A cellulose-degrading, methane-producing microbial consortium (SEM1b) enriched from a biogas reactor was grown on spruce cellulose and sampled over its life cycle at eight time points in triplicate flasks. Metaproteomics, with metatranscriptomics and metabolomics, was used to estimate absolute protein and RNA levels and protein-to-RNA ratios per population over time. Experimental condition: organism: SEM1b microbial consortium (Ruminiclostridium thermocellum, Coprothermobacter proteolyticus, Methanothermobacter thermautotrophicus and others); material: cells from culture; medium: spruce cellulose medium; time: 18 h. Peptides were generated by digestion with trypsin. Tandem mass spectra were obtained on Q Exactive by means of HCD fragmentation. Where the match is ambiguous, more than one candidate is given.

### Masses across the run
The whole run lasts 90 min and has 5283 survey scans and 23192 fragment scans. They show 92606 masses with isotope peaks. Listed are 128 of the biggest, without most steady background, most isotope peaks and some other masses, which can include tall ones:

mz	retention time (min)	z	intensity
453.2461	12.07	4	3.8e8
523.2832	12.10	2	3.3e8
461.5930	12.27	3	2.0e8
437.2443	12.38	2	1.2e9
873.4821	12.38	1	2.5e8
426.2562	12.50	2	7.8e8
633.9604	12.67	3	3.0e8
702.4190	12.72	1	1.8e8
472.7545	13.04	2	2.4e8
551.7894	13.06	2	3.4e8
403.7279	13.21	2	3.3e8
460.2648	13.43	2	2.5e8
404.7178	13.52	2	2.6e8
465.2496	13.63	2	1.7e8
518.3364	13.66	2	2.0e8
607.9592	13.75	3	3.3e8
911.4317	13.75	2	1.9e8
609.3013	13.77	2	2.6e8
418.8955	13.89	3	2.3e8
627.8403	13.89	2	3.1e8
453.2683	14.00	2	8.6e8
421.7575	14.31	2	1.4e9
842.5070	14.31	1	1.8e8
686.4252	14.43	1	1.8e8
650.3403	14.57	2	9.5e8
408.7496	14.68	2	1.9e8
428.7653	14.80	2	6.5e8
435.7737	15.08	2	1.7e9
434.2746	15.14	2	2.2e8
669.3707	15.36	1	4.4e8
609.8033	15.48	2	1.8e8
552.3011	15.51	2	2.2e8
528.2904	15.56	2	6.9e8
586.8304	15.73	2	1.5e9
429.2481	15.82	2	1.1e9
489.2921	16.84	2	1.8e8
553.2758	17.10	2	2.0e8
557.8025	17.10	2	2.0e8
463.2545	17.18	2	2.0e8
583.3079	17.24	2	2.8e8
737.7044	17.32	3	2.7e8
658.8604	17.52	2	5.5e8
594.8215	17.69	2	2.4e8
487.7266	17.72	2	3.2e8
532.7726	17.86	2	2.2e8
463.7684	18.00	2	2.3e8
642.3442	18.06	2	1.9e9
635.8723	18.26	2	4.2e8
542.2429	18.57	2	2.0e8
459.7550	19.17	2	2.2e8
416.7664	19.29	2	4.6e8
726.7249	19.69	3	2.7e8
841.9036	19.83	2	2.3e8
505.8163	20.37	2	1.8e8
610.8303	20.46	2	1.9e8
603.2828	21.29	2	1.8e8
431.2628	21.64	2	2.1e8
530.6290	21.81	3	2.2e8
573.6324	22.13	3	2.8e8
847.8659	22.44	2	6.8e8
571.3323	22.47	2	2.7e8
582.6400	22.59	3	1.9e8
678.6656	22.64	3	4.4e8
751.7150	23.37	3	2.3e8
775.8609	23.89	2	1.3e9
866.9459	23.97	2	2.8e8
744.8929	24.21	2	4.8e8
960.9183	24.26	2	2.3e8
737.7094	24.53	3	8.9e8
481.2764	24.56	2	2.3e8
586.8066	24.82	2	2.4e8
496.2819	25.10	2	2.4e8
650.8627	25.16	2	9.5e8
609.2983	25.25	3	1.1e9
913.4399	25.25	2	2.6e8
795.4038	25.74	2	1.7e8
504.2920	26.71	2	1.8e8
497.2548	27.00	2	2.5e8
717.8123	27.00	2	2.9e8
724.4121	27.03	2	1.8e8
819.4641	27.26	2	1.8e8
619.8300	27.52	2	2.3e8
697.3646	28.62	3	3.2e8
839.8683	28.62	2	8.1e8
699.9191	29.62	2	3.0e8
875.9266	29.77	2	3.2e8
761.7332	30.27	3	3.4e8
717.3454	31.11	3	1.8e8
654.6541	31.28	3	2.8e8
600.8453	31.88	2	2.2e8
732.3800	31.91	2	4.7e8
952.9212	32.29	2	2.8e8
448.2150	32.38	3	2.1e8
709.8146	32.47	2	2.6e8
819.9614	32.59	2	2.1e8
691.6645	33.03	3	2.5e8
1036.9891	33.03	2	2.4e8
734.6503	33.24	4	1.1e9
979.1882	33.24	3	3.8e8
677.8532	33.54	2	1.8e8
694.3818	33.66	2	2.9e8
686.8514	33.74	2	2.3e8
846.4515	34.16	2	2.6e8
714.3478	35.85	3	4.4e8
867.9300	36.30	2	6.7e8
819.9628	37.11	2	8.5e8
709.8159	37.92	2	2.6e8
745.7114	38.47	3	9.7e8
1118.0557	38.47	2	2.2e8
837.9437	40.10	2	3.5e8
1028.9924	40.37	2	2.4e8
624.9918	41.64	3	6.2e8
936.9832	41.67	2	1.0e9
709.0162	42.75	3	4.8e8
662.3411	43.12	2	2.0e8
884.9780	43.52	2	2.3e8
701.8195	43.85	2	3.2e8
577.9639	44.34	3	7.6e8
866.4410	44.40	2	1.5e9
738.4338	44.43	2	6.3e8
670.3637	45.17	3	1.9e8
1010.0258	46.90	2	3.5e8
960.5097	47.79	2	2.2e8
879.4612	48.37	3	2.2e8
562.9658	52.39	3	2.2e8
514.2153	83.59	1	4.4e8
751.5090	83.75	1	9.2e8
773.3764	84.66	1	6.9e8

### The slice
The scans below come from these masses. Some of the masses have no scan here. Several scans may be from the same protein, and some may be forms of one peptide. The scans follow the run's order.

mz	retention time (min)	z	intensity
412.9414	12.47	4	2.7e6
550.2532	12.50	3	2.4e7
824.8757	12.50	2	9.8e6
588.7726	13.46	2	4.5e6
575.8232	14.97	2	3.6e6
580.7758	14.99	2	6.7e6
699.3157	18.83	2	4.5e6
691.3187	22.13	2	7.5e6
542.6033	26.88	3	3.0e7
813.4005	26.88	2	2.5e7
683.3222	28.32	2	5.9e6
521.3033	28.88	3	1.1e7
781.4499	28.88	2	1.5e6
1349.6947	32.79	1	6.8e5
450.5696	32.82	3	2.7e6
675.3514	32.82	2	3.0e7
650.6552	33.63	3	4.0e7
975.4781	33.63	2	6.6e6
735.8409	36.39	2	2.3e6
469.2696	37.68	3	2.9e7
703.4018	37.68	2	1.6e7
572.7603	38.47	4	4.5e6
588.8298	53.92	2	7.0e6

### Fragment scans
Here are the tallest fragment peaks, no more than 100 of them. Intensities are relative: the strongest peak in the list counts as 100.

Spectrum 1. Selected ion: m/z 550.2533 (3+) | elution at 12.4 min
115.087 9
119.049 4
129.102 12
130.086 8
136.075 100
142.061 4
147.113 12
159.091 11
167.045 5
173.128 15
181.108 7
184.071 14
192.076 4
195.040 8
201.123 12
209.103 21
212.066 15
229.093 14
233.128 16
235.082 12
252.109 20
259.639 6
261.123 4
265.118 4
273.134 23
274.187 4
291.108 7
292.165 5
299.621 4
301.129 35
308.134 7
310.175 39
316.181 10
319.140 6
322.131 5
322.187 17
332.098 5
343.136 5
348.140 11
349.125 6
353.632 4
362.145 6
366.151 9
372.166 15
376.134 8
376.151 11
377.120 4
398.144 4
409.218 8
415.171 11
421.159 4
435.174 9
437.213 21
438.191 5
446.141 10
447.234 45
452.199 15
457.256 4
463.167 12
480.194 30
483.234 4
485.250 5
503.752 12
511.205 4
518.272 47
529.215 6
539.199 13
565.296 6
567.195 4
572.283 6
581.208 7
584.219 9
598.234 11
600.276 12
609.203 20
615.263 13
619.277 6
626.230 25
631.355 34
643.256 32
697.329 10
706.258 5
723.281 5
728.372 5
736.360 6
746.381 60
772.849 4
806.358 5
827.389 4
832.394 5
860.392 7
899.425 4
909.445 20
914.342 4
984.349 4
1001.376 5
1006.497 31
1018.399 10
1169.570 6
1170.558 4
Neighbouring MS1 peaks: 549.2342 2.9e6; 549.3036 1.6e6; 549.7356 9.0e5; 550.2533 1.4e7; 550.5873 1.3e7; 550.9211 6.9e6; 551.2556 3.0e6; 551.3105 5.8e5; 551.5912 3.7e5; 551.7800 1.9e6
Explained peaks: y1 (147.113), y2 (310.175), y3 (447.234), y4 (518.272), y4++ (259.639), y5 (631.355), y5++ (316.181), y6 (746.381), y7 (909.445), y8 (1006.497), y8++ (503.752), y9 (1169.570), b2 (229.093), b3 (343.136), b4 (480.194), b5 (643.256), b5++ (322.131), b8 (1018.399), y1-H2O (129.102), y1-NH3 (130.086), y2-H2O (292.165), y6-H2O (728.372), b2-NH3 (212.066), b4-NH3 (463.167), b5-NH3 (626.230), b6-NH3 (723.281), b6-NH3++ (362.145), b8-NH3 (1001.376), a4 (452.199), a5 (615.263), int(AH-CO) (181.108), int(AH) (209.103), int(YP-CO) (233.128), int(NH) (252.109), int(YP) (261.123), int(HY-CO) (273.134), int(HY) (301.129), int(LAH) (322.187), int(NNH) (366.151), int(AHY) (372.166), int(PYD) (376.151), int(NHY) (415.171), int(DLAH) (437.213), int(LAHY) (485.250), int(NNHY) (529.215), int(PYDLAH) (697.329), immonium Y (136.075)
ID: NNNHYPYDLAHYK (very strong)

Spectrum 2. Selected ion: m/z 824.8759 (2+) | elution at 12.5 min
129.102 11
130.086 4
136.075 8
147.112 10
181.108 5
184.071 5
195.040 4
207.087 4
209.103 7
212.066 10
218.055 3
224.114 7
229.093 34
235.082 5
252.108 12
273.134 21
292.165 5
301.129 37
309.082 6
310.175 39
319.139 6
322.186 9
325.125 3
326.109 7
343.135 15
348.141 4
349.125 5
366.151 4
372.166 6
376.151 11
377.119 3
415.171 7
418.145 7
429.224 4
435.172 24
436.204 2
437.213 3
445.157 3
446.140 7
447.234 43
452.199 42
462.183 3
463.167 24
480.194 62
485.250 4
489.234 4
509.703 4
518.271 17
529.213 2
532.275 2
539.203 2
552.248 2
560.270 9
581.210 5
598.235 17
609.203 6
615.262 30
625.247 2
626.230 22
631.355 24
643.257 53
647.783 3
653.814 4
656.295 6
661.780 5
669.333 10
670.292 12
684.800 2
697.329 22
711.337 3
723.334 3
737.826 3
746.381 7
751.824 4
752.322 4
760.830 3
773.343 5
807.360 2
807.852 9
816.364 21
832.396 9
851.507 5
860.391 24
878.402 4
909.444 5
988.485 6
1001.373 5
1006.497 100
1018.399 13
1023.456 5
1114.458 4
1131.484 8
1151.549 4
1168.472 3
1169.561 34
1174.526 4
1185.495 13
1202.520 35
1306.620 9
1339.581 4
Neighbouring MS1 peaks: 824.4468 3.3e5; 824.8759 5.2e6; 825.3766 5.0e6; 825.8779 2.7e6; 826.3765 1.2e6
Same neutral mass as scan 1, at another charge and at about the same time. The peaks in common include scan 1's y2, y3, y4, y5, y6, y7, y8 and y9.
Explained peaks: y1 (147.112), y2 (310.175), y3 (447.234), y4 (518.271), y5 (631.355), y6 (746.381), y7 (909.444), y8 (1006.497), y9 (1169.561), y10 (1306.620), y10++ (653.814), b2 (229.093), b3 (343.135), b4 (480.194), b5 (643.257), b8 (1018.399), b8++ (509.703), b9 (1131.484), b10 (1202.520), b11 (1339.581), b11++ (670.292), b12++ (751.824), y1-H2O (129.102), y1-NH3 (130.086), y2-H2O (292.165), y3-H2O (429.224), y8-H2O (988.485), y9-H2O (1151.549), b2-NH3 (212.066), b3-H2O (325.125), b3-NH3 (326.109), b4-H2O (462.183), b4-NH3 (463.167), b5-H2O (625.247), b5-NH3 (626.230), b8-NH3 (1001.373), b9-NH3 (1114.458), b10-NH3 (1185.495), b11-NH3++ (661.780), a4 (452.199), a5 (615.262), a10 (1174.526), parent-NH3++ (816.364), int(AH-CO) (181.108), int(AH) (209.103), int(NH-CO) (224.114), int(NH) (252.108), int(HY-CO) (273.134), int(HY) (301.129), int(LAH) (322.186), int(NNH) (366.151), int(AHY) (372.166), int(PYD) (376.151), int(NHY) (415.171), int(DLAH) (437.213), int(LAHY) (485.250), int(PYDL) (489.234), int(NNHY) (529.213), int(PYDLA) (560.270), int(PYDLAH) (697.329), immonium Y (136.075), b12++ isotope (752.322)
ID: NNNHYPYDLAHYK (very strong)

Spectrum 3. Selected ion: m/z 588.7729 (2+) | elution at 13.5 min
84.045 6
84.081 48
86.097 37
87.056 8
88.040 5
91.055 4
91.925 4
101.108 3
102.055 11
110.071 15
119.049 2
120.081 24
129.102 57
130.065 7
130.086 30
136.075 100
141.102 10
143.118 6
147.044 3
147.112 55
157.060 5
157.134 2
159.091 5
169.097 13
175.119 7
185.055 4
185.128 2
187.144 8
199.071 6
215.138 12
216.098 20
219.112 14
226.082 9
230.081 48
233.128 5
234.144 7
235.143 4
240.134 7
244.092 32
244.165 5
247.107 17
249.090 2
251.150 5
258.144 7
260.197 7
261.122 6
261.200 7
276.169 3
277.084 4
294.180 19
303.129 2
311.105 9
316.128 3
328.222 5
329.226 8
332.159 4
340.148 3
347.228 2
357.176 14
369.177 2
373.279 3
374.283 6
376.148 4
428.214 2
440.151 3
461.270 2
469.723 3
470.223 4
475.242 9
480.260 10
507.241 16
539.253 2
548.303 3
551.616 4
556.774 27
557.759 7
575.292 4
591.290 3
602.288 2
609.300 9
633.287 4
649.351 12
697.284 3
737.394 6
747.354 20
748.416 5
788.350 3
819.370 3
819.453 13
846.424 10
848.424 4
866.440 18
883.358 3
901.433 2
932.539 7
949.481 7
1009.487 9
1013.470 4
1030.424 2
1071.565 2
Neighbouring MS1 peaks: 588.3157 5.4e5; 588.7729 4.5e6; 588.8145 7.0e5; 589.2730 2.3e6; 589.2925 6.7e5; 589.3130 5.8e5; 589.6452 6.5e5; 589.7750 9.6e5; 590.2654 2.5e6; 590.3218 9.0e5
Explained peaks: y1 (147.112), y2 (294.180), y3 (480.260), y4 (609.300), y5 (737.394), y6 (866.440), y7 (1013.470), y7++ (507.241), b2 (311.105), b3 (440.151), b5 (697.284), b6 (883.358), b7 (1030.424), y1-H2O (129.102), y1-NH3 (130.086), y2-H2O (276.169), y4-H2O (591.290), y6-H2O (848.424), y7-CH4SO (949.481), y7-CH4SO++ (475.242), b2-CH4SO (247.107), b3-CH4SO (376.148), b5-CH4SO (633.287), b6-CH4SO (819.370), parent-CH4SO++ (556.774), immonium E-H2O (84.045), immonium K-NH3 (84.081), immonium K (101.108), immonium E (102.055), immonium F (120.081), immonium Y (136.075), immonium W (159.091)
ID: YM[Oxidation]EKEWFK (very strong)

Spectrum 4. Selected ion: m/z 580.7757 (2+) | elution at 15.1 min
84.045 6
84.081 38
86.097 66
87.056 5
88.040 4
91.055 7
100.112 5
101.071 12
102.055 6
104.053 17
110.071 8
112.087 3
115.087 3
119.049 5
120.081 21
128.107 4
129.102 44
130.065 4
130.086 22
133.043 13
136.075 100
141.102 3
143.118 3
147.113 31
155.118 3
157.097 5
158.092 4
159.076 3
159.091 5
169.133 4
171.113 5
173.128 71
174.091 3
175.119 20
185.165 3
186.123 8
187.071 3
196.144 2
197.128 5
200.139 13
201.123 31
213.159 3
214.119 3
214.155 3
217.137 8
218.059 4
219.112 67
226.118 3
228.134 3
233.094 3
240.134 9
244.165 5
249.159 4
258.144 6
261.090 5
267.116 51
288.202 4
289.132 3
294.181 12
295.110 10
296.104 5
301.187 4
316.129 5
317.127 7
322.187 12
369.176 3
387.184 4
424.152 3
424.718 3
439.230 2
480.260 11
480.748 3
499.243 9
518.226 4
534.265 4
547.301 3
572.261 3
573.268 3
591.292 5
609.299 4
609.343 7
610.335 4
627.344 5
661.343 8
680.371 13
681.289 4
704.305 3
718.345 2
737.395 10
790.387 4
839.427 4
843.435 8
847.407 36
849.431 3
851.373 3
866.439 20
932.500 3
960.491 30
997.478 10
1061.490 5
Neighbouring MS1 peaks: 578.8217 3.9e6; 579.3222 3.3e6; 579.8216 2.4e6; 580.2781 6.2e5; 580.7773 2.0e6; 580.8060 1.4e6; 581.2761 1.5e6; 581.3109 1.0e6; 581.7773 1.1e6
Compared with scan 3, the neutral mass is about 15.99 Da lighter. Recurring here: scan 3's y1, y2, y3, y4, y5 and y6. Shifted by that mass, divided by the ion's charge: scan 3's b2 to 295.110, b3 to 424.152, b5 to 681.289, y7 to 997.478, y7++ to 499.243.
Explained peaks: y1 (147.113), y2 (294.181), y3 (480.260), y4 (609.299), y5 (737.395), y6 (866.439), y7 (997.478), y7++ (499.243), b2 (295.110), b3 (424.152), b5 (681.289), y1-H2O (129.102), y1-NH3 (130.086), y4-H2O (591.292), y6-H2O++ (424.718), a2 (267.116), parent-NH3++ (572.261), int(EKE-H2O) (369.176), int(EKE) (387.184), int(MEKE) (518.226), int(EKEW) (573.268), immonium E-H2O (84.045), immonium K-NH3 (84.081), immonium E (102.055), immonium M (104.053), immonium F (120.081), immonium Y (136.075), immonium W (159.091)
ID: YMEKEWFK (very strong)

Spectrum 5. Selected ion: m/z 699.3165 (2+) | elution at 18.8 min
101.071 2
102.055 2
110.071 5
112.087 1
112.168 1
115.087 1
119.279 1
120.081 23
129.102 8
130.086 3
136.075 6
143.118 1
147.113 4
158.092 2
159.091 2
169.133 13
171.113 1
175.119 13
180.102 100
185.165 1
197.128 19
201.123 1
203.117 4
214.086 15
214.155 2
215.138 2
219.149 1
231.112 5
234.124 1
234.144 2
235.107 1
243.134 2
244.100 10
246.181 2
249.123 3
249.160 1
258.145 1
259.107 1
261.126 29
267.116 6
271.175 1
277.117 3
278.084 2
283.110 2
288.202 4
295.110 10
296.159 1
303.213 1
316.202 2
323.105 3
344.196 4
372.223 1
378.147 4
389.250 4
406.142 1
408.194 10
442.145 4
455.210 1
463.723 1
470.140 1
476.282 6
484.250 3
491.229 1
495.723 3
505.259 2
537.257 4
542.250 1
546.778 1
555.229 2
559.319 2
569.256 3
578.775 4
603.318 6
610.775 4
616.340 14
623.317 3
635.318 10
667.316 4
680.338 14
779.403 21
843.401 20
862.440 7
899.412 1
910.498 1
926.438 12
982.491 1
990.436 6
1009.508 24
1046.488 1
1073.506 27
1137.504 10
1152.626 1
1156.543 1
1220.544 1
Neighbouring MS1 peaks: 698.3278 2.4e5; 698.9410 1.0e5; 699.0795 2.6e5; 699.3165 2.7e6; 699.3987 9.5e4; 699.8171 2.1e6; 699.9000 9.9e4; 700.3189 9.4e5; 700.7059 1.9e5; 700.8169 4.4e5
Explained peaks: y1 (175.119), y2 (288.202), y3 (389.250), y4 (476.282), y5 (623.317), y6 (680.338), y7 (843.401), b2 (277.117), b4 (555.229), y1-NH3 (158.092), y2-NH3 (271.175), y3-NH3 (372.223), y5-CH4SO (559.319), y6-CH4SO (616.340), y7-CH4SO (779.403), y10-CH4SO (1220.544), a2 (249.123), parent-CH4SO++ (667.316), immonium R-NH3 (112.087), immonium F (120.081), immonium Y (136.075)
ID: LM[Dioxidation]FMYGM[Oxidation]STLR (weak) or LMFM[Dioxidation]YGM[Oxidation]STLR (very weak)

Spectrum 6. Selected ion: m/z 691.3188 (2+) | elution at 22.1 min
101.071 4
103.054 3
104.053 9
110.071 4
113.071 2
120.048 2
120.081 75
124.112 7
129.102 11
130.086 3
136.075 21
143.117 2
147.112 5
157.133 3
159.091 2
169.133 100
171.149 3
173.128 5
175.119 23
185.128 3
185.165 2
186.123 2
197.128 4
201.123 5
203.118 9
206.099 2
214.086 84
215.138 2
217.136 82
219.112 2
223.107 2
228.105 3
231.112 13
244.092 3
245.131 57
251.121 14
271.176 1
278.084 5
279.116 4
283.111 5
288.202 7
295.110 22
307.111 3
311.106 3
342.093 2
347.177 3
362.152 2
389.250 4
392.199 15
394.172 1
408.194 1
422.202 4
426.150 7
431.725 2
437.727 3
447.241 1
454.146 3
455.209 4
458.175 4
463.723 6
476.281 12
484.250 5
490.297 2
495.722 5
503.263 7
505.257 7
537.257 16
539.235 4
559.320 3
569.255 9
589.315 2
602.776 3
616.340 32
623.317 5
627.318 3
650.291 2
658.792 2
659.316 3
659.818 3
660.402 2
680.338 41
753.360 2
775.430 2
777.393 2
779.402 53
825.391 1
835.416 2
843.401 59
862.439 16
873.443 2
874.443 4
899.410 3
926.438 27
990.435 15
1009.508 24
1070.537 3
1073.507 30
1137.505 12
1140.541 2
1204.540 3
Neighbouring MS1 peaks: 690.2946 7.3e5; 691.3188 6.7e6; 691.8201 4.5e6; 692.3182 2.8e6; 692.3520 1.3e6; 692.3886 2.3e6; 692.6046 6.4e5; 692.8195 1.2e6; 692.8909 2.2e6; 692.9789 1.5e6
Explained peaks: y1 (175.119), y2 (288.202), y3 (389.250), y4 (476.281), y5 (623.317), y6 (680.338), y7 (843.401), y7++ (422.202), y8 (990.435), y8++ (495.722), y9 (1137.505), y9++ (569.255), b2 (245.131), b3 (392.199), b4 (539.235), y2-NH3 (271.176), y5-CH4SO (559.320), y6-CH4SO (616.340), y7-CH4SO (779.402), y7-H2O (825.391), y8-CH4SO (926.438), y8-CH4SO++ (463.723), y9-CH4SO (1073.507), y9-CH4SO++ (537.257), y10-CH4SO (1204.540), a2 (217.136), parent-CH4SO++ (659.316), int(TL-H2O) (197.128), int(TL) (215.138), int(MF-CO) (251.121), int(MF) (279.116), int(M[Oxidation]Y-CO) (283.111), int(FM[Oxidation]) (295.110), int(M[Oxidation]Y) (311.106), int(MFM[Oxidation]) (426.150), int(FM[Oxidation]Y) (458.175), immonium M (104.053), immonium F (120.081), immonium Y (136.075), parent-CH4SO++ isotope (659.818)
ID: LMFM[Oxidation]YGM[Oxidation]STLR (very strong)

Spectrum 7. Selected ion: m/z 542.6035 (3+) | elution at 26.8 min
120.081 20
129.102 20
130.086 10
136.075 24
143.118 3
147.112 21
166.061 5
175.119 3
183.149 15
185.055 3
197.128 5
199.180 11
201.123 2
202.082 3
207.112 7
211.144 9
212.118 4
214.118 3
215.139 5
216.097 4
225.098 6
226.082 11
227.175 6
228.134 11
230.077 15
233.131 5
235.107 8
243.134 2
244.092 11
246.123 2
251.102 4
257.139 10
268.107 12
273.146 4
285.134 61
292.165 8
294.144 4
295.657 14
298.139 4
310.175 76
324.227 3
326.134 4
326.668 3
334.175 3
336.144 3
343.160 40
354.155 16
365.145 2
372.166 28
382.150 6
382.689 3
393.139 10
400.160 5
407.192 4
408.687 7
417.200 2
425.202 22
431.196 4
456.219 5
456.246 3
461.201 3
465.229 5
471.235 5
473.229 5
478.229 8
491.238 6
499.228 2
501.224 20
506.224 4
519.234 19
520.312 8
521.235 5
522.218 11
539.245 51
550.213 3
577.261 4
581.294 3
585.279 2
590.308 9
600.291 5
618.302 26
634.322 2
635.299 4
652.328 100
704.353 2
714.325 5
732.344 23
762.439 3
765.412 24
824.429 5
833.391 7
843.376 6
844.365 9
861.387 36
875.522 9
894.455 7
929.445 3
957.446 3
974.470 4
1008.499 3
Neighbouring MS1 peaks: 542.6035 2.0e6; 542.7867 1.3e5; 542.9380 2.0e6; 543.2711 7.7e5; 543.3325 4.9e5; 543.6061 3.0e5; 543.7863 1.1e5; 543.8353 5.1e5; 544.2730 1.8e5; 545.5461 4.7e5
Explained peaks: y1 (147.112), y2 (310.175), y3 (425.202), y4 (539.245), y5 (652.328), y5++ (326.668), y6 (765.412), y7 (894.455), y8 (1008.499), b2 (285.134), b3 (372.166), b4 (519.234), b5 (618.302), b6 (732.344), b7 (861.387), b7++ (431.196), b8 (974.470), y1-H2O (129.102), y1-NH3 (130.086), y2-H2O (292.165), y3-H2O (407.192), y4-H2O (521.235), y4-NH3 (522.218), y5-H2O (634.322), y5-NH3 (635.299), b3-H2O (354.155), b4-H2O (501.224), b5-H2O (600.291), b7-H2O (843.376), b7-NH3 (844.365), b8-NH3 (957.446), a2 (257.139), a4 (491.238), a5 (590.308), a6 (704.353), a7 (833.391), int(II-CO) (199.180), int(ND-CO) (202.082), int(SF-CO) (207.112), int(VN) (214.118), int(EI-CO) (215.139), int(NE-CO) (216.097), int(HS) (225.098), int(NE-H2O) (226.082), int(II) (227.175), int(IN) (228.134), int(ND) (230.077), int(SF) (235.107), int(EI) (243.134), int(NE) (244.092), int(SFV) (334.175), int(VNE) (343.160), int(NDY) (393.139), int(VNEI) (456.246), int(HSFV) (471.235), int(INDY) (506.224), immonium F (120.081), immonium Y (136.075)
ID: FHSFVNEIINDYK (very strong)

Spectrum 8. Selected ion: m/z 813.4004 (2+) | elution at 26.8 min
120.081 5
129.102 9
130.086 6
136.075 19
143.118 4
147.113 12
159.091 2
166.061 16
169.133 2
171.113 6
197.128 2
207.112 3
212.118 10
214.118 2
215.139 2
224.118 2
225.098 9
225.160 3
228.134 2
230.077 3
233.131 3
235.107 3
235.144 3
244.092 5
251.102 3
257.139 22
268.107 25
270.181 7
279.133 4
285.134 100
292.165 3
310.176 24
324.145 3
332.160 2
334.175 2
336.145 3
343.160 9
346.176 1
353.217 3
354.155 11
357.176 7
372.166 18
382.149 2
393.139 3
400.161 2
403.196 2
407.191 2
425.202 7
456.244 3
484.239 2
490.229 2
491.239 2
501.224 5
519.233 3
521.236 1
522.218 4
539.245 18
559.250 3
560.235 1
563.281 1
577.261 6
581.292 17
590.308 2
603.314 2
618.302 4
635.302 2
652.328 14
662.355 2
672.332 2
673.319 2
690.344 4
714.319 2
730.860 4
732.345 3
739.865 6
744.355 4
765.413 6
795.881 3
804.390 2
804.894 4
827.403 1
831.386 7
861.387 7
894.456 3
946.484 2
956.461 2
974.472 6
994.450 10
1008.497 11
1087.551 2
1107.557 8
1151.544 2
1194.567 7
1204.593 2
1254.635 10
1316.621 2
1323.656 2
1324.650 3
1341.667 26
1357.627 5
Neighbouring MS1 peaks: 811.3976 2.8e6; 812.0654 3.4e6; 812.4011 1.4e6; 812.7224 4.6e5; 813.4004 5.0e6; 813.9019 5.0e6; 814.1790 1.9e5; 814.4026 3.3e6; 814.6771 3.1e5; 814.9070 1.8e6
Same neutral mass as scan 7, in a different charge state and at about the same time. Recurring here: scan 7's y1, y2, y3, y4, y5, y6, y7 and y8.
Explained peaks: y1 (147.113), y2 (310.176), y3 (425.202), y4 (539.245), y5 (652.328), y6 (765.413), y7 (894.456), y8 (1008.497), y9 (1107.557), y10 (1254.635), y11 (1341.667), y12++ (739.865), b2 (285.134), b3 (372.166), b4 (519.233), b5 (618.302), b6 (732.345), b7 (861.387), b8 (974.472), b9 (1087.551), b11 (1316.621), y1-H2O (129.102), y1-NH3 (130.086), y2-H2O (292.165), y3-H2O (407.191), y4-H2O (521.236), y4-NH3 (522.218), y5-NH3 (635.302), y11-H2O (1323.656), y11-NH3 (1324.650), y12-H2O++ (730.860), b3-H2O (354.155), b4-H2O (501.224), b8-H2O (956.461), a2 (257.139), a4 (491.239), a5 (590.308), parent-H2O++ (804.390), parent-NH3++ (804.894), int(SF-CO) (207.112), int(VN) (214.118), int(HS) (225.098), int(IN) (228.134), int(ND) (230.077), int(SF) (235.107), int(NE) (244.092), int(SFV) (334.175), int(VNE) (343.160), int(NEI) (357.176), int(NDY) (393.139), int(VNEI) (456.244), int(FVNE) (490.229), immonium F (120.081), immonium Y (136.075)
ID: FHSFVNEIINDYK (very strong)

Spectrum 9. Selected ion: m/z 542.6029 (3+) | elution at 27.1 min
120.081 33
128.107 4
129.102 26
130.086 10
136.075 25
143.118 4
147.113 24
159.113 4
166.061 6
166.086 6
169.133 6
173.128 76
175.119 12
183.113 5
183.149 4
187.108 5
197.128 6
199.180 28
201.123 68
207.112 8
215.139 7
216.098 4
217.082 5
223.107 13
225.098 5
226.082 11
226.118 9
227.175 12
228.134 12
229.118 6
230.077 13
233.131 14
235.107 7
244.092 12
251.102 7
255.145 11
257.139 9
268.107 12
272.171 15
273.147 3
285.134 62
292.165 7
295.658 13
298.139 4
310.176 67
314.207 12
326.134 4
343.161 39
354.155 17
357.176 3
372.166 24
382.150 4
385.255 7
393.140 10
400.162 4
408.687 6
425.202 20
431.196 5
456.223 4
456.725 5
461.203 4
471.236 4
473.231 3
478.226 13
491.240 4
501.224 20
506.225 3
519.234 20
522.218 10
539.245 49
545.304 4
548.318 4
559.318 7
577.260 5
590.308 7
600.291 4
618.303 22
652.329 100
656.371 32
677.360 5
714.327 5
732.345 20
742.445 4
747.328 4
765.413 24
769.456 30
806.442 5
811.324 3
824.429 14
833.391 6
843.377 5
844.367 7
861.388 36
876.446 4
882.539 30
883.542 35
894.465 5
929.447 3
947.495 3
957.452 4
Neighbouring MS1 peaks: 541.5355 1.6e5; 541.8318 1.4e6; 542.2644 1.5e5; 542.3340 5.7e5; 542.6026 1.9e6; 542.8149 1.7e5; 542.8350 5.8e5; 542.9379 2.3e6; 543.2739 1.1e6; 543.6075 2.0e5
Same neutral mass as scan 8, at another charge and at about the same time. The peaks in common include that scan's b6, b7, y1, y2, y3, y4, y5 and y6.
Explained peaks: y1 (147.113), y2 (310.176), y3 (425.202), y4 (539.245), y5 (652.329), y6 (765.413), b2 (285.134), b3 (372.166), b4 (519.234), b5 (618.303), b6 (732.345), b7 (861.388), b7++ (431.196), y1-H2O (129.102), y1-NH3 (130.086), y2-H2O (292.165), y4-NH3 (522.218), y7-H2O (876.446), b3-H2O (354.155), b4-H2O (501.224), b5-H2O (600.291), b7-H2O (843.377), b7-NH3 (844.367), b8-NH3 (957.452), a2 (257.139), a4 (491.240), a5 (590.308), a7 (833.391), int(II-CO) (199.180), int(SF-CO) (207.112), int(NE-CO) (216.098), int(HS) (225.098), int(NE-H2O) (226.082), int(II) (227.175), int(IN) (228.134), int(ND) (230.077), int(SF) (235.107), int(NE) (244.092), int(VNE) (343.161), int(NEI) (357.176), int(NDY) (393.140), int(HSFV) (471.236), int(INDY) (506.225), immonium F (120.081), immonium Y (136.075)
ID: FHSFVNEIINDYK (very strong)
Apparently also in the isolation window: TVILDGVLPR, 2+, precursor 541.83. Ions: y1 (175.119), b2 (201.123), y2 (272.171), b3 (314.207), y3 (385.255), y6 (656.371), y7 (769.456), y8 (882.539)

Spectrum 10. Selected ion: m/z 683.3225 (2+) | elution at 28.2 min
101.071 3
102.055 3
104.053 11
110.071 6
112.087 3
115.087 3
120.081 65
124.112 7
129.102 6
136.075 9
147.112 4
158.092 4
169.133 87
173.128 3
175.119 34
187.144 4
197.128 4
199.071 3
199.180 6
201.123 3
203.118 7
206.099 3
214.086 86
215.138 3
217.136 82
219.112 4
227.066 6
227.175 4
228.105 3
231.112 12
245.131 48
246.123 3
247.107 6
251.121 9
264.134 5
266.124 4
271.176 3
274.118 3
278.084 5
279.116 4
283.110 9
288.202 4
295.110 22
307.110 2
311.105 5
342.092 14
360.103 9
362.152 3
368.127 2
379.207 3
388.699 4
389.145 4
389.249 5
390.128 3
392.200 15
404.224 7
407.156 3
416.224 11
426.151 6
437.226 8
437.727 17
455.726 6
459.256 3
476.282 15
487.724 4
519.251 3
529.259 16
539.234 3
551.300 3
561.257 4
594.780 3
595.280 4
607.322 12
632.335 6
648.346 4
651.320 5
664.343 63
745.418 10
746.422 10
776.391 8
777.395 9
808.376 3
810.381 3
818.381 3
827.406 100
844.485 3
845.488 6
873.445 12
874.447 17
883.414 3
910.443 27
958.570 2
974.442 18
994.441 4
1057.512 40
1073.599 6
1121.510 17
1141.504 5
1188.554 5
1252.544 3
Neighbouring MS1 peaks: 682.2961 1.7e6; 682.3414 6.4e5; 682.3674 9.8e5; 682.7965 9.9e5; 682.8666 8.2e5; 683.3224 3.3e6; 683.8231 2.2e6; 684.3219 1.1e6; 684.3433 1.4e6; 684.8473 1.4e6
Against scan 6, this peptide measures about 15.99 Da lighter. The peaks in common include scan 6's b2, b3, b4, y1, y2, y3 and y4. Shifted by that mass, divided by the ion's charge: scan 6's y5 to 607.322, y6 to 664.343, y7 to 827.406, y8 to 974.442, y8++ to 487.724.
Explained peaks: y1 (175.119), y2 (288.202), y3 (389.249), y4 (476.282), y5 (607.322), y6 (664.343), y7 (827.406), y8 (974.442), y8++ (487.724), y9 (1121.510), y9++ (561.257), y10 (1252.544), b2 (245.131), b3 (392.200), b4 (539.234), y1-NH3 (158.092), y2-NH3 (271.176), y4-NH3 (459.256), y7-NH3 (810.381), y8-CH4SO (910.443), y8-CH4SO++ (455.726), y9-CH4SO (1057.512), y9-CH4SO++ (529.259), y10-CH4SO (1188.554), a2 (217.136), parent-CH4SO++ (651.320), int(TL-CO) (187.144), int(TL-H2O) (197.128), int(TL) (215.138), int(MF-CO) (251.121), int(MF) (279.116), int(M[Oxidation]Y-CO) (283.110), int(FM[Oxidation]) (295.110), int(M[Oxidation]Y) (311.105), int(M[Oxidation]YG) (368.127), int(MFM[Oxidation]) (426.151), immonium M (104.053), immonium R-NH3 (112.087), immonium F (120.081), immonium Y (136.075)
ID: LMFM[Oxidation]YGMSTLR (very strong)

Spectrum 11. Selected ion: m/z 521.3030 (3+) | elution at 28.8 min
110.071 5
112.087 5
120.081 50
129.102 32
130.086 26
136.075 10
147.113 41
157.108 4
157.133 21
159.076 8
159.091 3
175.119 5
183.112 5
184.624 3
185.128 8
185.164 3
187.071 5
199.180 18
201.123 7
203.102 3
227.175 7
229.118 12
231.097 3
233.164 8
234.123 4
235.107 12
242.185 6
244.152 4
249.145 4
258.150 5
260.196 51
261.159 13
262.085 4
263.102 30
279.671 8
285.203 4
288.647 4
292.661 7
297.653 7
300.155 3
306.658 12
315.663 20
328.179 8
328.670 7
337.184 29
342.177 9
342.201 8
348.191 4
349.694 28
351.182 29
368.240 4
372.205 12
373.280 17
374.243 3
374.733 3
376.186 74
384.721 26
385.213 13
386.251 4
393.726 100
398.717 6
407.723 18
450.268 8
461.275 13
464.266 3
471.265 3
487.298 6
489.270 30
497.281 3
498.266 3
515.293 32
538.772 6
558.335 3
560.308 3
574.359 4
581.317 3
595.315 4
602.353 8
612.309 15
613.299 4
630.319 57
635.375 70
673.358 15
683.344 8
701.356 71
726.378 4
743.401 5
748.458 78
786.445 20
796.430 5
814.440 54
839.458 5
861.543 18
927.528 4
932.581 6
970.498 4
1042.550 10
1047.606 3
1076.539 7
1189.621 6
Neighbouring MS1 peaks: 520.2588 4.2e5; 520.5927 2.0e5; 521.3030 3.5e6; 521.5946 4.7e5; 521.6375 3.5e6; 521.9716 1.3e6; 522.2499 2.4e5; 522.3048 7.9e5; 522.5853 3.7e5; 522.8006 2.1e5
Explained peaks: y1 (147.113), y2 (260.196), y3 (373.280), y5 (635.375), y6 (748.458), y6++ (374.733), y7 (861.543), y8 (932.581), y9 (1047.606), b2 (285.203), b3 (386.251), b4 (515.293), b4++ (258.150), b5 (630.319), b5++ (315.663), b6 (701.356), b6++ (351.182), b7 (814.440), b7++ (407.723), b8 (927.528), b8++ (464.266), b9 (1042.550), b10 (1189.621), b10++ (595.315), y1-H2O (129.102), y1-NH3 (130.086), y2-H2O (242.185), b3-H2O (368.240), b3-H2O++ (184.624), b4-H2O (497.281), b4-NH3 (498.266), b4-H2O++ (249.145), b5-H2O (612.309), b5-NH3 (613.299), b5-H2O++ (306.658), b6-H2O (683.344), b6-H2O++ (342.177), b7-H2O (796.430), b7-H2O++ (398.717), a4 (487.298), a6 (673.358), a7 (786.445), int(AL-CO) (157.133), int(DA-CO) (159.076), int(AL) (185.128), int(DA) (187.071), int(LI-CO) (199.180), int(ID-CO) (201.123), int(TE-CO) (203.102), int(LI) (227.175), int(ID) (229.118), int(TE) (231.097), int(FL-CO) (233.164), int(DF-CO) (235.107), int(FL) (261.159), int(DF) (263.102), int(DAL) (300.155), int(LID) (342.201), int(FLL) (374.243), int(IDF) (376.186), int(LIDF) (489.270), immonium R-NH3 (112.087), immonium F (120.081)
ID: RKTEDALIDFLLK (very strong)

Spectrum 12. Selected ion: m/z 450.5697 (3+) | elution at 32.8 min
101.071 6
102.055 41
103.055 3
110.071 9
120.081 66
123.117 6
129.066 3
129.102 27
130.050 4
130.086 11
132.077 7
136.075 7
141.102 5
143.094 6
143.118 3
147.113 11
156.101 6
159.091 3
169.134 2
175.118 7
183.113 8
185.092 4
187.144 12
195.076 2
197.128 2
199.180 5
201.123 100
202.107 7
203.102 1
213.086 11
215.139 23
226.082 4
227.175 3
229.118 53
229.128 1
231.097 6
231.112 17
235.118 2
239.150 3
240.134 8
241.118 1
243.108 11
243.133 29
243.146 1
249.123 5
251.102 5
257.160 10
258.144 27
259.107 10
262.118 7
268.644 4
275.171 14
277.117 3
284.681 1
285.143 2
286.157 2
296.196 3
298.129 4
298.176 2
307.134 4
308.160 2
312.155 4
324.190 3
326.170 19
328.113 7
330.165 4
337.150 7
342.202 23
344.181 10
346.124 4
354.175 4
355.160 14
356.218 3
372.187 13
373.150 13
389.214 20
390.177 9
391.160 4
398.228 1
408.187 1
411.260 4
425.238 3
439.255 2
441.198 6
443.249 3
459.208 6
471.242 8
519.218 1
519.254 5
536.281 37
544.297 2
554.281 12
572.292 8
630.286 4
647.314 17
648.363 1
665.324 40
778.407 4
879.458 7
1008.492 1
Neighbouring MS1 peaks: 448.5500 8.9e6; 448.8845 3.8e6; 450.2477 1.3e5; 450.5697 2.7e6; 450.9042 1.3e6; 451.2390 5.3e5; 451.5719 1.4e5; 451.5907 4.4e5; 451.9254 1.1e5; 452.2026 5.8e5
Explained peaks: y1 (147.113), y2 (275.171), y3 (389.214), y4 (536.281), y4++ (268.644), y5 (665.324), y6 (778.407), y7 (879.458), y8 (1008.492), b2 (229.118), b3 (342.202), b4 (471.242), b5 (572.292), y1-H2O (129.102), y1-NH3 (130.086), y2-H2O (257.160), y2-NH3 (258.144), y3-NH3 (372.187), y4-NH3 (519.254), y5-H2O (647.314), b3-H2O (324.190), b5-H2O (554.281), a2 (201.123), a4 (443.249), a5 (544.297), int(TI-CO) (187.144), int(TI-H2O) (197.128), int(LI-CO) (199.180), int(ET-CO) (203.102), int(ET-H2O) (213.086), int(TI) (215.139), int(LI) (227.175), int(ET) (231.097), int(NQ) (243.108), int(IE) (243.133), int(EF-CO) (249.123), int(EF-H2O) (259.107), int(FN) (262.118), int(EF) (277.117), int(IET-H2O) (326.170), int(IET) (344.181), int(LIE) (356.218), int(EFN-H2O) (373.150), int(FNQ) (390.177), int(EFN) (391.160), int(EFNQ) (519.218), immonium Q (101.071), immonium E (102.055), immonium F (120.081)
ID: DLIETIEFNQK (very strong)

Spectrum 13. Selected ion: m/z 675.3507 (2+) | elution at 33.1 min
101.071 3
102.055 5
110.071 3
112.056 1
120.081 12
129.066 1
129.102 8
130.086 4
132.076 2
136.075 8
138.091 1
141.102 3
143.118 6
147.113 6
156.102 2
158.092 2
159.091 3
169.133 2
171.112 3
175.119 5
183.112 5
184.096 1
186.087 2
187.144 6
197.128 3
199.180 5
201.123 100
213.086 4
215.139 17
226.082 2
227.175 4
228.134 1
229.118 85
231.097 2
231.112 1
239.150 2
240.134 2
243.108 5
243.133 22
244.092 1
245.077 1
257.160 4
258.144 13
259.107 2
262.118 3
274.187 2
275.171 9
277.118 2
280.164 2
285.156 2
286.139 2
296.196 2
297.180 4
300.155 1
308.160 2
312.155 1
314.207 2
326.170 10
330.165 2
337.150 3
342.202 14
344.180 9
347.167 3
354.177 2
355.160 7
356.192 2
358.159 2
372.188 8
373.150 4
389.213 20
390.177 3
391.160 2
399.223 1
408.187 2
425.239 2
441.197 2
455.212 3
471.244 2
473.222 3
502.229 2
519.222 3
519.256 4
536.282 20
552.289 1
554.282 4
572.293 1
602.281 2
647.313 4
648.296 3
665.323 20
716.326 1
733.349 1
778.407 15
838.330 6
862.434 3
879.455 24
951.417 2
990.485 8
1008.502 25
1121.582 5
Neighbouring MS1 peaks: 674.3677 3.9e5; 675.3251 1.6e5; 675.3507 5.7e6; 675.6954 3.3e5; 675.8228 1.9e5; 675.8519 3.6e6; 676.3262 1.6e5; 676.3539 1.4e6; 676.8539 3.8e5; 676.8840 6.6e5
Same neutral mass as scan 12, at another charge and at about the same time. Shared peaks include scan 12's y1, y2, y3, y4, y5, y6, y7 and y8.
Explained peaks: y1 (147.113), y2 (275.171), y3 (389.213), y4 (536.282), y5 (665.323), y6 (778.407), y7 (879.455), y8 (1008.502), y9 (1121.582), b2 (229.118), b3 (342.202), b4 (471.244), b5 (572.293), y1-H2O (129.102), y1-NH3 (130.086), y2-H2O (257.160), y2-NH3 (258.144), y3-NH3 (372.188), y4-NH3 (519.256), y5-H2O (647.313), y5-NH3 (648.296), y7-NH3 (862.434), y8-H2O (990.485), y9-H2O++ (552.289), b5-H2O (554.282), a2 (201.123), a3 (314.207), int(TI-CO) (187.144), int(TI-H2O) (197.128), int(LI-CO) (199.180), int(ET-H2O) (213.086), int(TI) (215.139), int(LI) (227.175), int(ET) (231.097), int(NQ) (243.108), int(IE) (243.133), int(EF-H2O) (259.107), int(FN) (262.118), int(EF) (277.118), int(IET-H2O) (326.170), int(IET) (344.180), int(EFN-H2O) (373.150), int(FNQ) (390.177), int(EFN) (391.160), int(ETIE) (473.222), int(EFNQ) (519.222), immonium Q (101.071), immonium E (102.055), immonium F (120.081)
ID: DLIETIEFNQK (very strong)
Apparently also in the isolation window: LDLGLGFDGDGDR, 2+, precursor 675.32. Ions: y1 (175.119), y3 (347.167), b4 (399.223), y8 (838.330), y9 (951.417)

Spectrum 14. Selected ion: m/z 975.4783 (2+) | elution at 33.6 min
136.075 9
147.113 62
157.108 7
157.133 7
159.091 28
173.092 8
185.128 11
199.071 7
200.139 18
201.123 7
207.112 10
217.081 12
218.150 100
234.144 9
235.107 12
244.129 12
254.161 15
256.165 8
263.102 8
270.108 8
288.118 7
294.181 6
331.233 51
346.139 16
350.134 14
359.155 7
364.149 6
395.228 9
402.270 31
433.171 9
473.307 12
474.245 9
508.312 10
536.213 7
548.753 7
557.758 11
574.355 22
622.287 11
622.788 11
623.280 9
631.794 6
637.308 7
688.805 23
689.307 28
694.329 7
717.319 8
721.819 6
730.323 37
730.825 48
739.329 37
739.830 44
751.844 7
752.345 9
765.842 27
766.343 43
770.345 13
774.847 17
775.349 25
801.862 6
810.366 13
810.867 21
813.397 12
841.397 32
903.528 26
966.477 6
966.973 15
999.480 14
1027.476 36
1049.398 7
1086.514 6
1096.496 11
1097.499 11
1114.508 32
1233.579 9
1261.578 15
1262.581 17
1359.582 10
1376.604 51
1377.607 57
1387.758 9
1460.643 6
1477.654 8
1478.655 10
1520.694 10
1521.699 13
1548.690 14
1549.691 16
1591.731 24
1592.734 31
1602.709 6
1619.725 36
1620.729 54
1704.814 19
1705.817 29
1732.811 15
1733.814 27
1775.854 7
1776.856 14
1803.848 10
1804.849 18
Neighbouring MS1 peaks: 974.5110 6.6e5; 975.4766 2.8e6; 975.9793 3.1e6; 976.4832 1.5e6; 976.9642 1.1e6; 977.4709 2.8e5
Explained peaks: y1 (147.113), y2 (218.150), y3 (331.233), y4 (402.270), y5 (473.307), y6 (574.355), b2 (254.161), b4 (474.245), b5 (637.308), b6 (694.329), b7 (841.397), b8 (1027.476), b9 (1114.508), b9++ (557.758), b10 (1261.578), b11 (1376.604), b11++ (688.805), b12 (1477.654), b12++ (739.329), b13 (1548.690), b13++ (774.847), b14 (1619.725), b14++ (810.366), b15 (1732.811), b16 (1803.848), y2-H2O (200.139), y2-NH3 (201.123), y16-H2O (1775.854), b9-H2O (1096.496), b9-H2O++ (548.753), b10-H2O++ (622.287), b11-NH3 (1359.582), b12-H2O++ (730.323), b13-H2O++ (765.842), b14-NH3 (1602.709), a8 (999.480), a9 (1086.514), a10 (1233.579), a13 (1520.694), a14 (1591.731), a15 (1704.814), parent-H2O++ (966.477), parent-NH3++ (966.973), int(AL-CO) (157.133), int(TA) (173.092), int(AL) (185.128), int(DT-H2O) (199.071), int(SF-CO) (207.112), int(DT) (217.081), int(SF) (235.107), int(TAA) (244.129), int(AAL) (256.165), int(FD) (263.102), int(DTA-H2O) (270.108), int(DTA) (288.118), int(FDT-H2O) (346.139), int(SFD) (350.134), int(DTAA) (359.155), int(FDT) (364.149), int(WSFD) (536.213), immonium Y (136.075), immonium W (159.091), b10-H2O++ isotope (622.788), b11++ isotope (689.307), b12-H2O++ isotope (730.825), b12++ isotope (739.830), b13-H2O++ isotope (766.343), b13++ isotope (775.349), b14++ isotope (810.867), b9-H2O isotope (1097.499), b10 isotope (1262.581), b11 isotope (1377.607), b12 isotope (1478.655), a13 isotope (1521.699), b13 isotope (1549.691), a14 isotope (1592.734), b14 isotope (1620.729), a15 isotope (1705.817), b15 isotope (1733.814), b16 isotope (1804.849)
ID: RPGYYGFWSFDTAALAK (very strong)

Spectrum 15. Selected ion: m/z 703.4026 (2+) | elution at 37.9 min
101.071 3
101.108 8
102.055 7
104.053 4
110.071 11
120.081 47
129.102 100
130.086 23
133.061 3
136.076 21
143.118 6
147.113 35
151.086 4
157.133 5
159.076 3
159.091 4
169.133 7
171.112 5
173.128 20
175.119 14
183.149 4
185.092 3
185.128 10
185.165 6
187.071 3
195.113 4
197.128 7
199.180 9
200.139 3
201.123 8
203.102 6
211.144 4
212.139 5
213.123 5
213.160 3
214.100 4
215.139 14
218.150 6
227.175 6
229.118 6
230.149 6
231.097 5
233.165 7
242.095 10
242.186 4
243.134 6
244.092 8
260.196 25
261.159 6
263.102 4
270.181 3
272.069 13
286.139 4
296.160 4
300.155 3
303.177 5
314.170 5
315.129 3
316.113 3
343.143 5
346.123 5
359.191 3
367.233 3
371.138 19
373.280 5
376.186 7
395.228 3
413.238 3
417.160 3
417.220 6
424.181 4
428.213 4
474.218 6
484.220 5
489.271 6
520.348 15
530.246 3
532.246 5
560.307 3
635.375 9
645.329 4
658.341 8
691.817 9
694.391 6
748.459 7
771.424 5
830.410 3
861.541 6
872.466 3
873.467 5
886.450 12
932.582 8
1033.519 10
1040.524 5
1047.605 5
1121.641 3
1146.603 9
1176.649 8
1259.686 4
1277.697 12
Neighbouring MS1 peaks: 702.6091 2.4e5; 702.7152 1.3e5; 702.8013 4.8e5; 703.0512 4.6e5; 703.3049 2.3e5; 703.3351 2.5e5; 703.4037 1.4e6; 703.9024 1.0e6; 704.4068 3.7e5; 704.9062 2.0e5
Against scan 11, this peptide measures about 156.10 Da lighter. Shared peaks include that scan's y1, y2, y3, y5, y6, y7, y8 and y9. Moved by the same mass: scan 11's b3 to 230.149 (b2 here), b4 to 359.191 (b3 here), b5 to 474.218 (b4 here), b7 to 658.341 (b6 here), b8 to 771.424 (b7 here).
Explained peaks: y1 (147.113), y2 (260.196), y3 (373.280), y4 (520.348), y5 (635.375), y6 (748.459), y7 (861.541), y8 (932.582), y9 (1047.605), y10 (1176.649), y11 (1277.697), b2 (230.149), b3 (359.191), b4 (474.218), b6 (658.341), b7 (771.424), b8 (886.450), b9 (1033.519), b10 (1146.603), b11 (1259.686), y1-H2O (129.102), y1-NH3 (130.086), y2-H2O (242.186), b2-H2O (212.139), b2-NH3 (213.123), a1 (101.108), parent-H2O++ (694.391), int(DAL) (300.155), int(EDA) (316.113), int(TED) (346.123), int(IDF) (376.186), int(DALI) (413.238), int(TEDA) (417.160), int(LIDF) (489.271), immonium E (102.055), immonium F (120.081)
ID: KTEDALIDFLLK (very strong)

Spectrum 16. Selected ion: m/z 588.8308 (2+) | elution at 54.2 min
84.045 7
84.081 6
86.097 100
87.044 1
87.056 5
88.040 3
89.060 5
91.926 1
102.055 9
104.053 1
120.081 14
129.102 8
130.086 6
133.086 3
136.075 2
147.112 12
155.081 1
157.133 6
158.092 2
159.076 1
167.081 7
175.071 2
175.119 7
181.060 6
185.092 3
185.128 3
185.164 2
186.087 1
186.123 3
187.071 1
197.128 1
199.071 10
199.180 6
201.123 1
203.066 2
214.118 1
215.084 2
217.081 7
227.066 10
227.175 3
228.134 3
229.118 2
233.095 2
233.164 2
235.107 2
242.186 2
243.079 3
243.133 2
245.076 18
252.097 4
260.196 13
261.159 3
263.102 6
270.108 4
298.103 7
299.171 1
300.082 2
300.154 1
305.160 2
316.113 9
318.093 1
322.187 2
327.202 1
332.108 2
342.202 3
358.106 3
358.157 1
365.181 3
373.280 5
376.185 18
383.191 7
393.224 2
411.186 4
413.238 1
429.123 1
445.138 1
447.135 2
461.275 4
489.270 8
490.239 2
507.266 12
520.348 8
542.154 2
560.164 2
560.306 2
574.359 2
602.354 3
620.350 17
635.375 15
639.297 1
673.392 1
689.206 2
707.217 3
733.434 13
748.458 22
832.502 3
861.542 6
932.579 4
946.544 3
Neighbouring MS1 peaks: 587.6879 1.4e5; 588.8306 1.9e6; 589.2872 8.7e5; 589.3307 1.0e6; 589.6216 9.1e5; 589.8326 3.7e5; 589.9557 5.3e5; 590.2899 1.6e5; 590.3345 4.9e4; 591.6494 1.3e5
Against scan 15, this peptide measures about 229.14 Da lighter. Shared peaks include that scan's y1, y2, y3, y4, y5, y6, y7 and y8. Shifted by that mass: that scan's b4 to 245.076 (b2 here).
Explained peaks: y1 (147.112), y2 (260.196), y3 (373.280), y4 (520.348), y5 (635.375), y6 (748.458), y7 (861.542), y8 (932.579), b2 (245.076), b3 (316.113), y1-H2O (129.102), y1-NH3 (130.086), y2-H2O (242.186), b2-H2O (227.066), b3-H2O (298.103), b4-H2O (411.186), b6-H2O (639.297), a1 (102.055), a2 (217.081), int(AL-CO) (157.133), int(DA-CO) (159.076), int(AL) (185.128), int(DA) (187.071), int(LI-CO) (199.180), int(ID-CO) (201.123), int(LI) (227.175), int(ID) (229.118), int(FL-CO) (233.164), int(DF-CO) (235.107), int(FL) (261.159), int(DF) (263.102), int(DAL) (300.154), int(LID) (342.202), int(IDF) (376.185), int(DALI) (413.238), int(LIDF) (489.270), immonium E-H2O (84.045), immonium K-NH3 (84.081), immonium L/I (86.097), immonium D (88.040), immonium F (120.081)
ID: EDALIDFLLK (very strong)

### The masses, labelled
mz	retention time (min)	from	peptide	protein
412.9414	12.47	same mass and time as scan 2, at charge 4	NNNHYPYDLAHYK	DUF1911 domain-containing protein (A3DJ96)
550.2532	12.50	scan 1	NNNHYPYDLAHYK	DUF1911 domain-containing protein (A3DJ96)
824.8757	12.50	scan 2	NNNHYPYDLAHYK	DUF1911 domain-containing protein (A3DJ96)
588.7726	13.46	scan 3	YM[Oxidation]EKEWFK	DUF1911 domain-containing protein (A3DJ96)
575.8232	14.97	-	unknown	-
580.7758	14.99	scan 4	YMEKEWFK	DUF1911 domain-containing protein (A3DJ96)
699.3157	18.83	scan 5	LM[Dioxidation]FMYGM[Oxidation]STLR (site uncertain)	DUF1911 domain-containing protein (A3DJ96)
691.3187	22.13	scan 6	LMFM[Oxidation]YGM[Oxidation]STLR	DUF1911 domain-containing protein (A3DJ96)
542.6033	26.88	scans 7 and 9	FHSFVNEIINDYK	DUF1911 domain-containing protein (A3DJ96)
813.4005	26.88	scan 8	FHSFVNEIINDYK	DUF1911 domain-containing protein (A3DJ96)
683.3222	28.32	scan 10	LMFM[Oxidation]YGMSTLR	DUF1911 domain-containing protein (A3DJ96)
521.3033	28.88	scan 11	RKTEDALIDFLLK	DUF1911 domain-containing protein (A3DJ96)
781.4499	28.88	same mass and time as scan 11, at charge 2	RKTEDALIDFLLK	DUF1911 domain-containing protein (A3DJ96)
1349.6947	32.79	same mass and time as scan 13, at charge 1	DLIETIEFNQK	DUF1911 domain-containing protein (A3DJ96)
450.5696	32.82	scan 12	DLIETIEFNQK	DUF1911 domain-containing protein (A3DJ96)
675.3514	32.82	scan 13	DLIETIEFNQK	DUF1911 domain-containing protein (A3DJ96)
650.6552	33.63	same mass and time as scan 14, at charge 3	RPGYYGFWSFDTAALAK	DUF1911 domain-containing protein (A3DJ96)
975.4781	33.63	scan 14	RPGYYGFWSFDTAALAK	DUF1911 domain-containing protein (A3DJ96)
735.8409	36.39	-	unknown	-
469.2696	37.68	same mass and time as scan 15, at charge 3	KTEDALIDFLLK	DUF1911 domain-containing protein (A3DJ96)
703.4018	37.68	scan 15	KTEDALIDFLLK	DUF1911 domain-containing protein (A3DJ96)
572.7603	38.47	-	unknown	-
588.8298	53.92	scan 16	EDALIDFLLK	DUF1911 domain-containing protein (A3DJ96)

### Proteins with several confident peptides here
- Scans 1, 2, 3, 4, 5, 6, 7, 8, 9, 10, 11, 12, 13, 14, 15 and 16: 9 peptides of DUF1911 domain-containing protein (Cthe_2826, A3DJ96, Acetivibrio thermocellus). These scans cover residues 10-20, 57-67, 130-142, 187-194, 207-223, 234-246 and 288-300 of its 412 residues.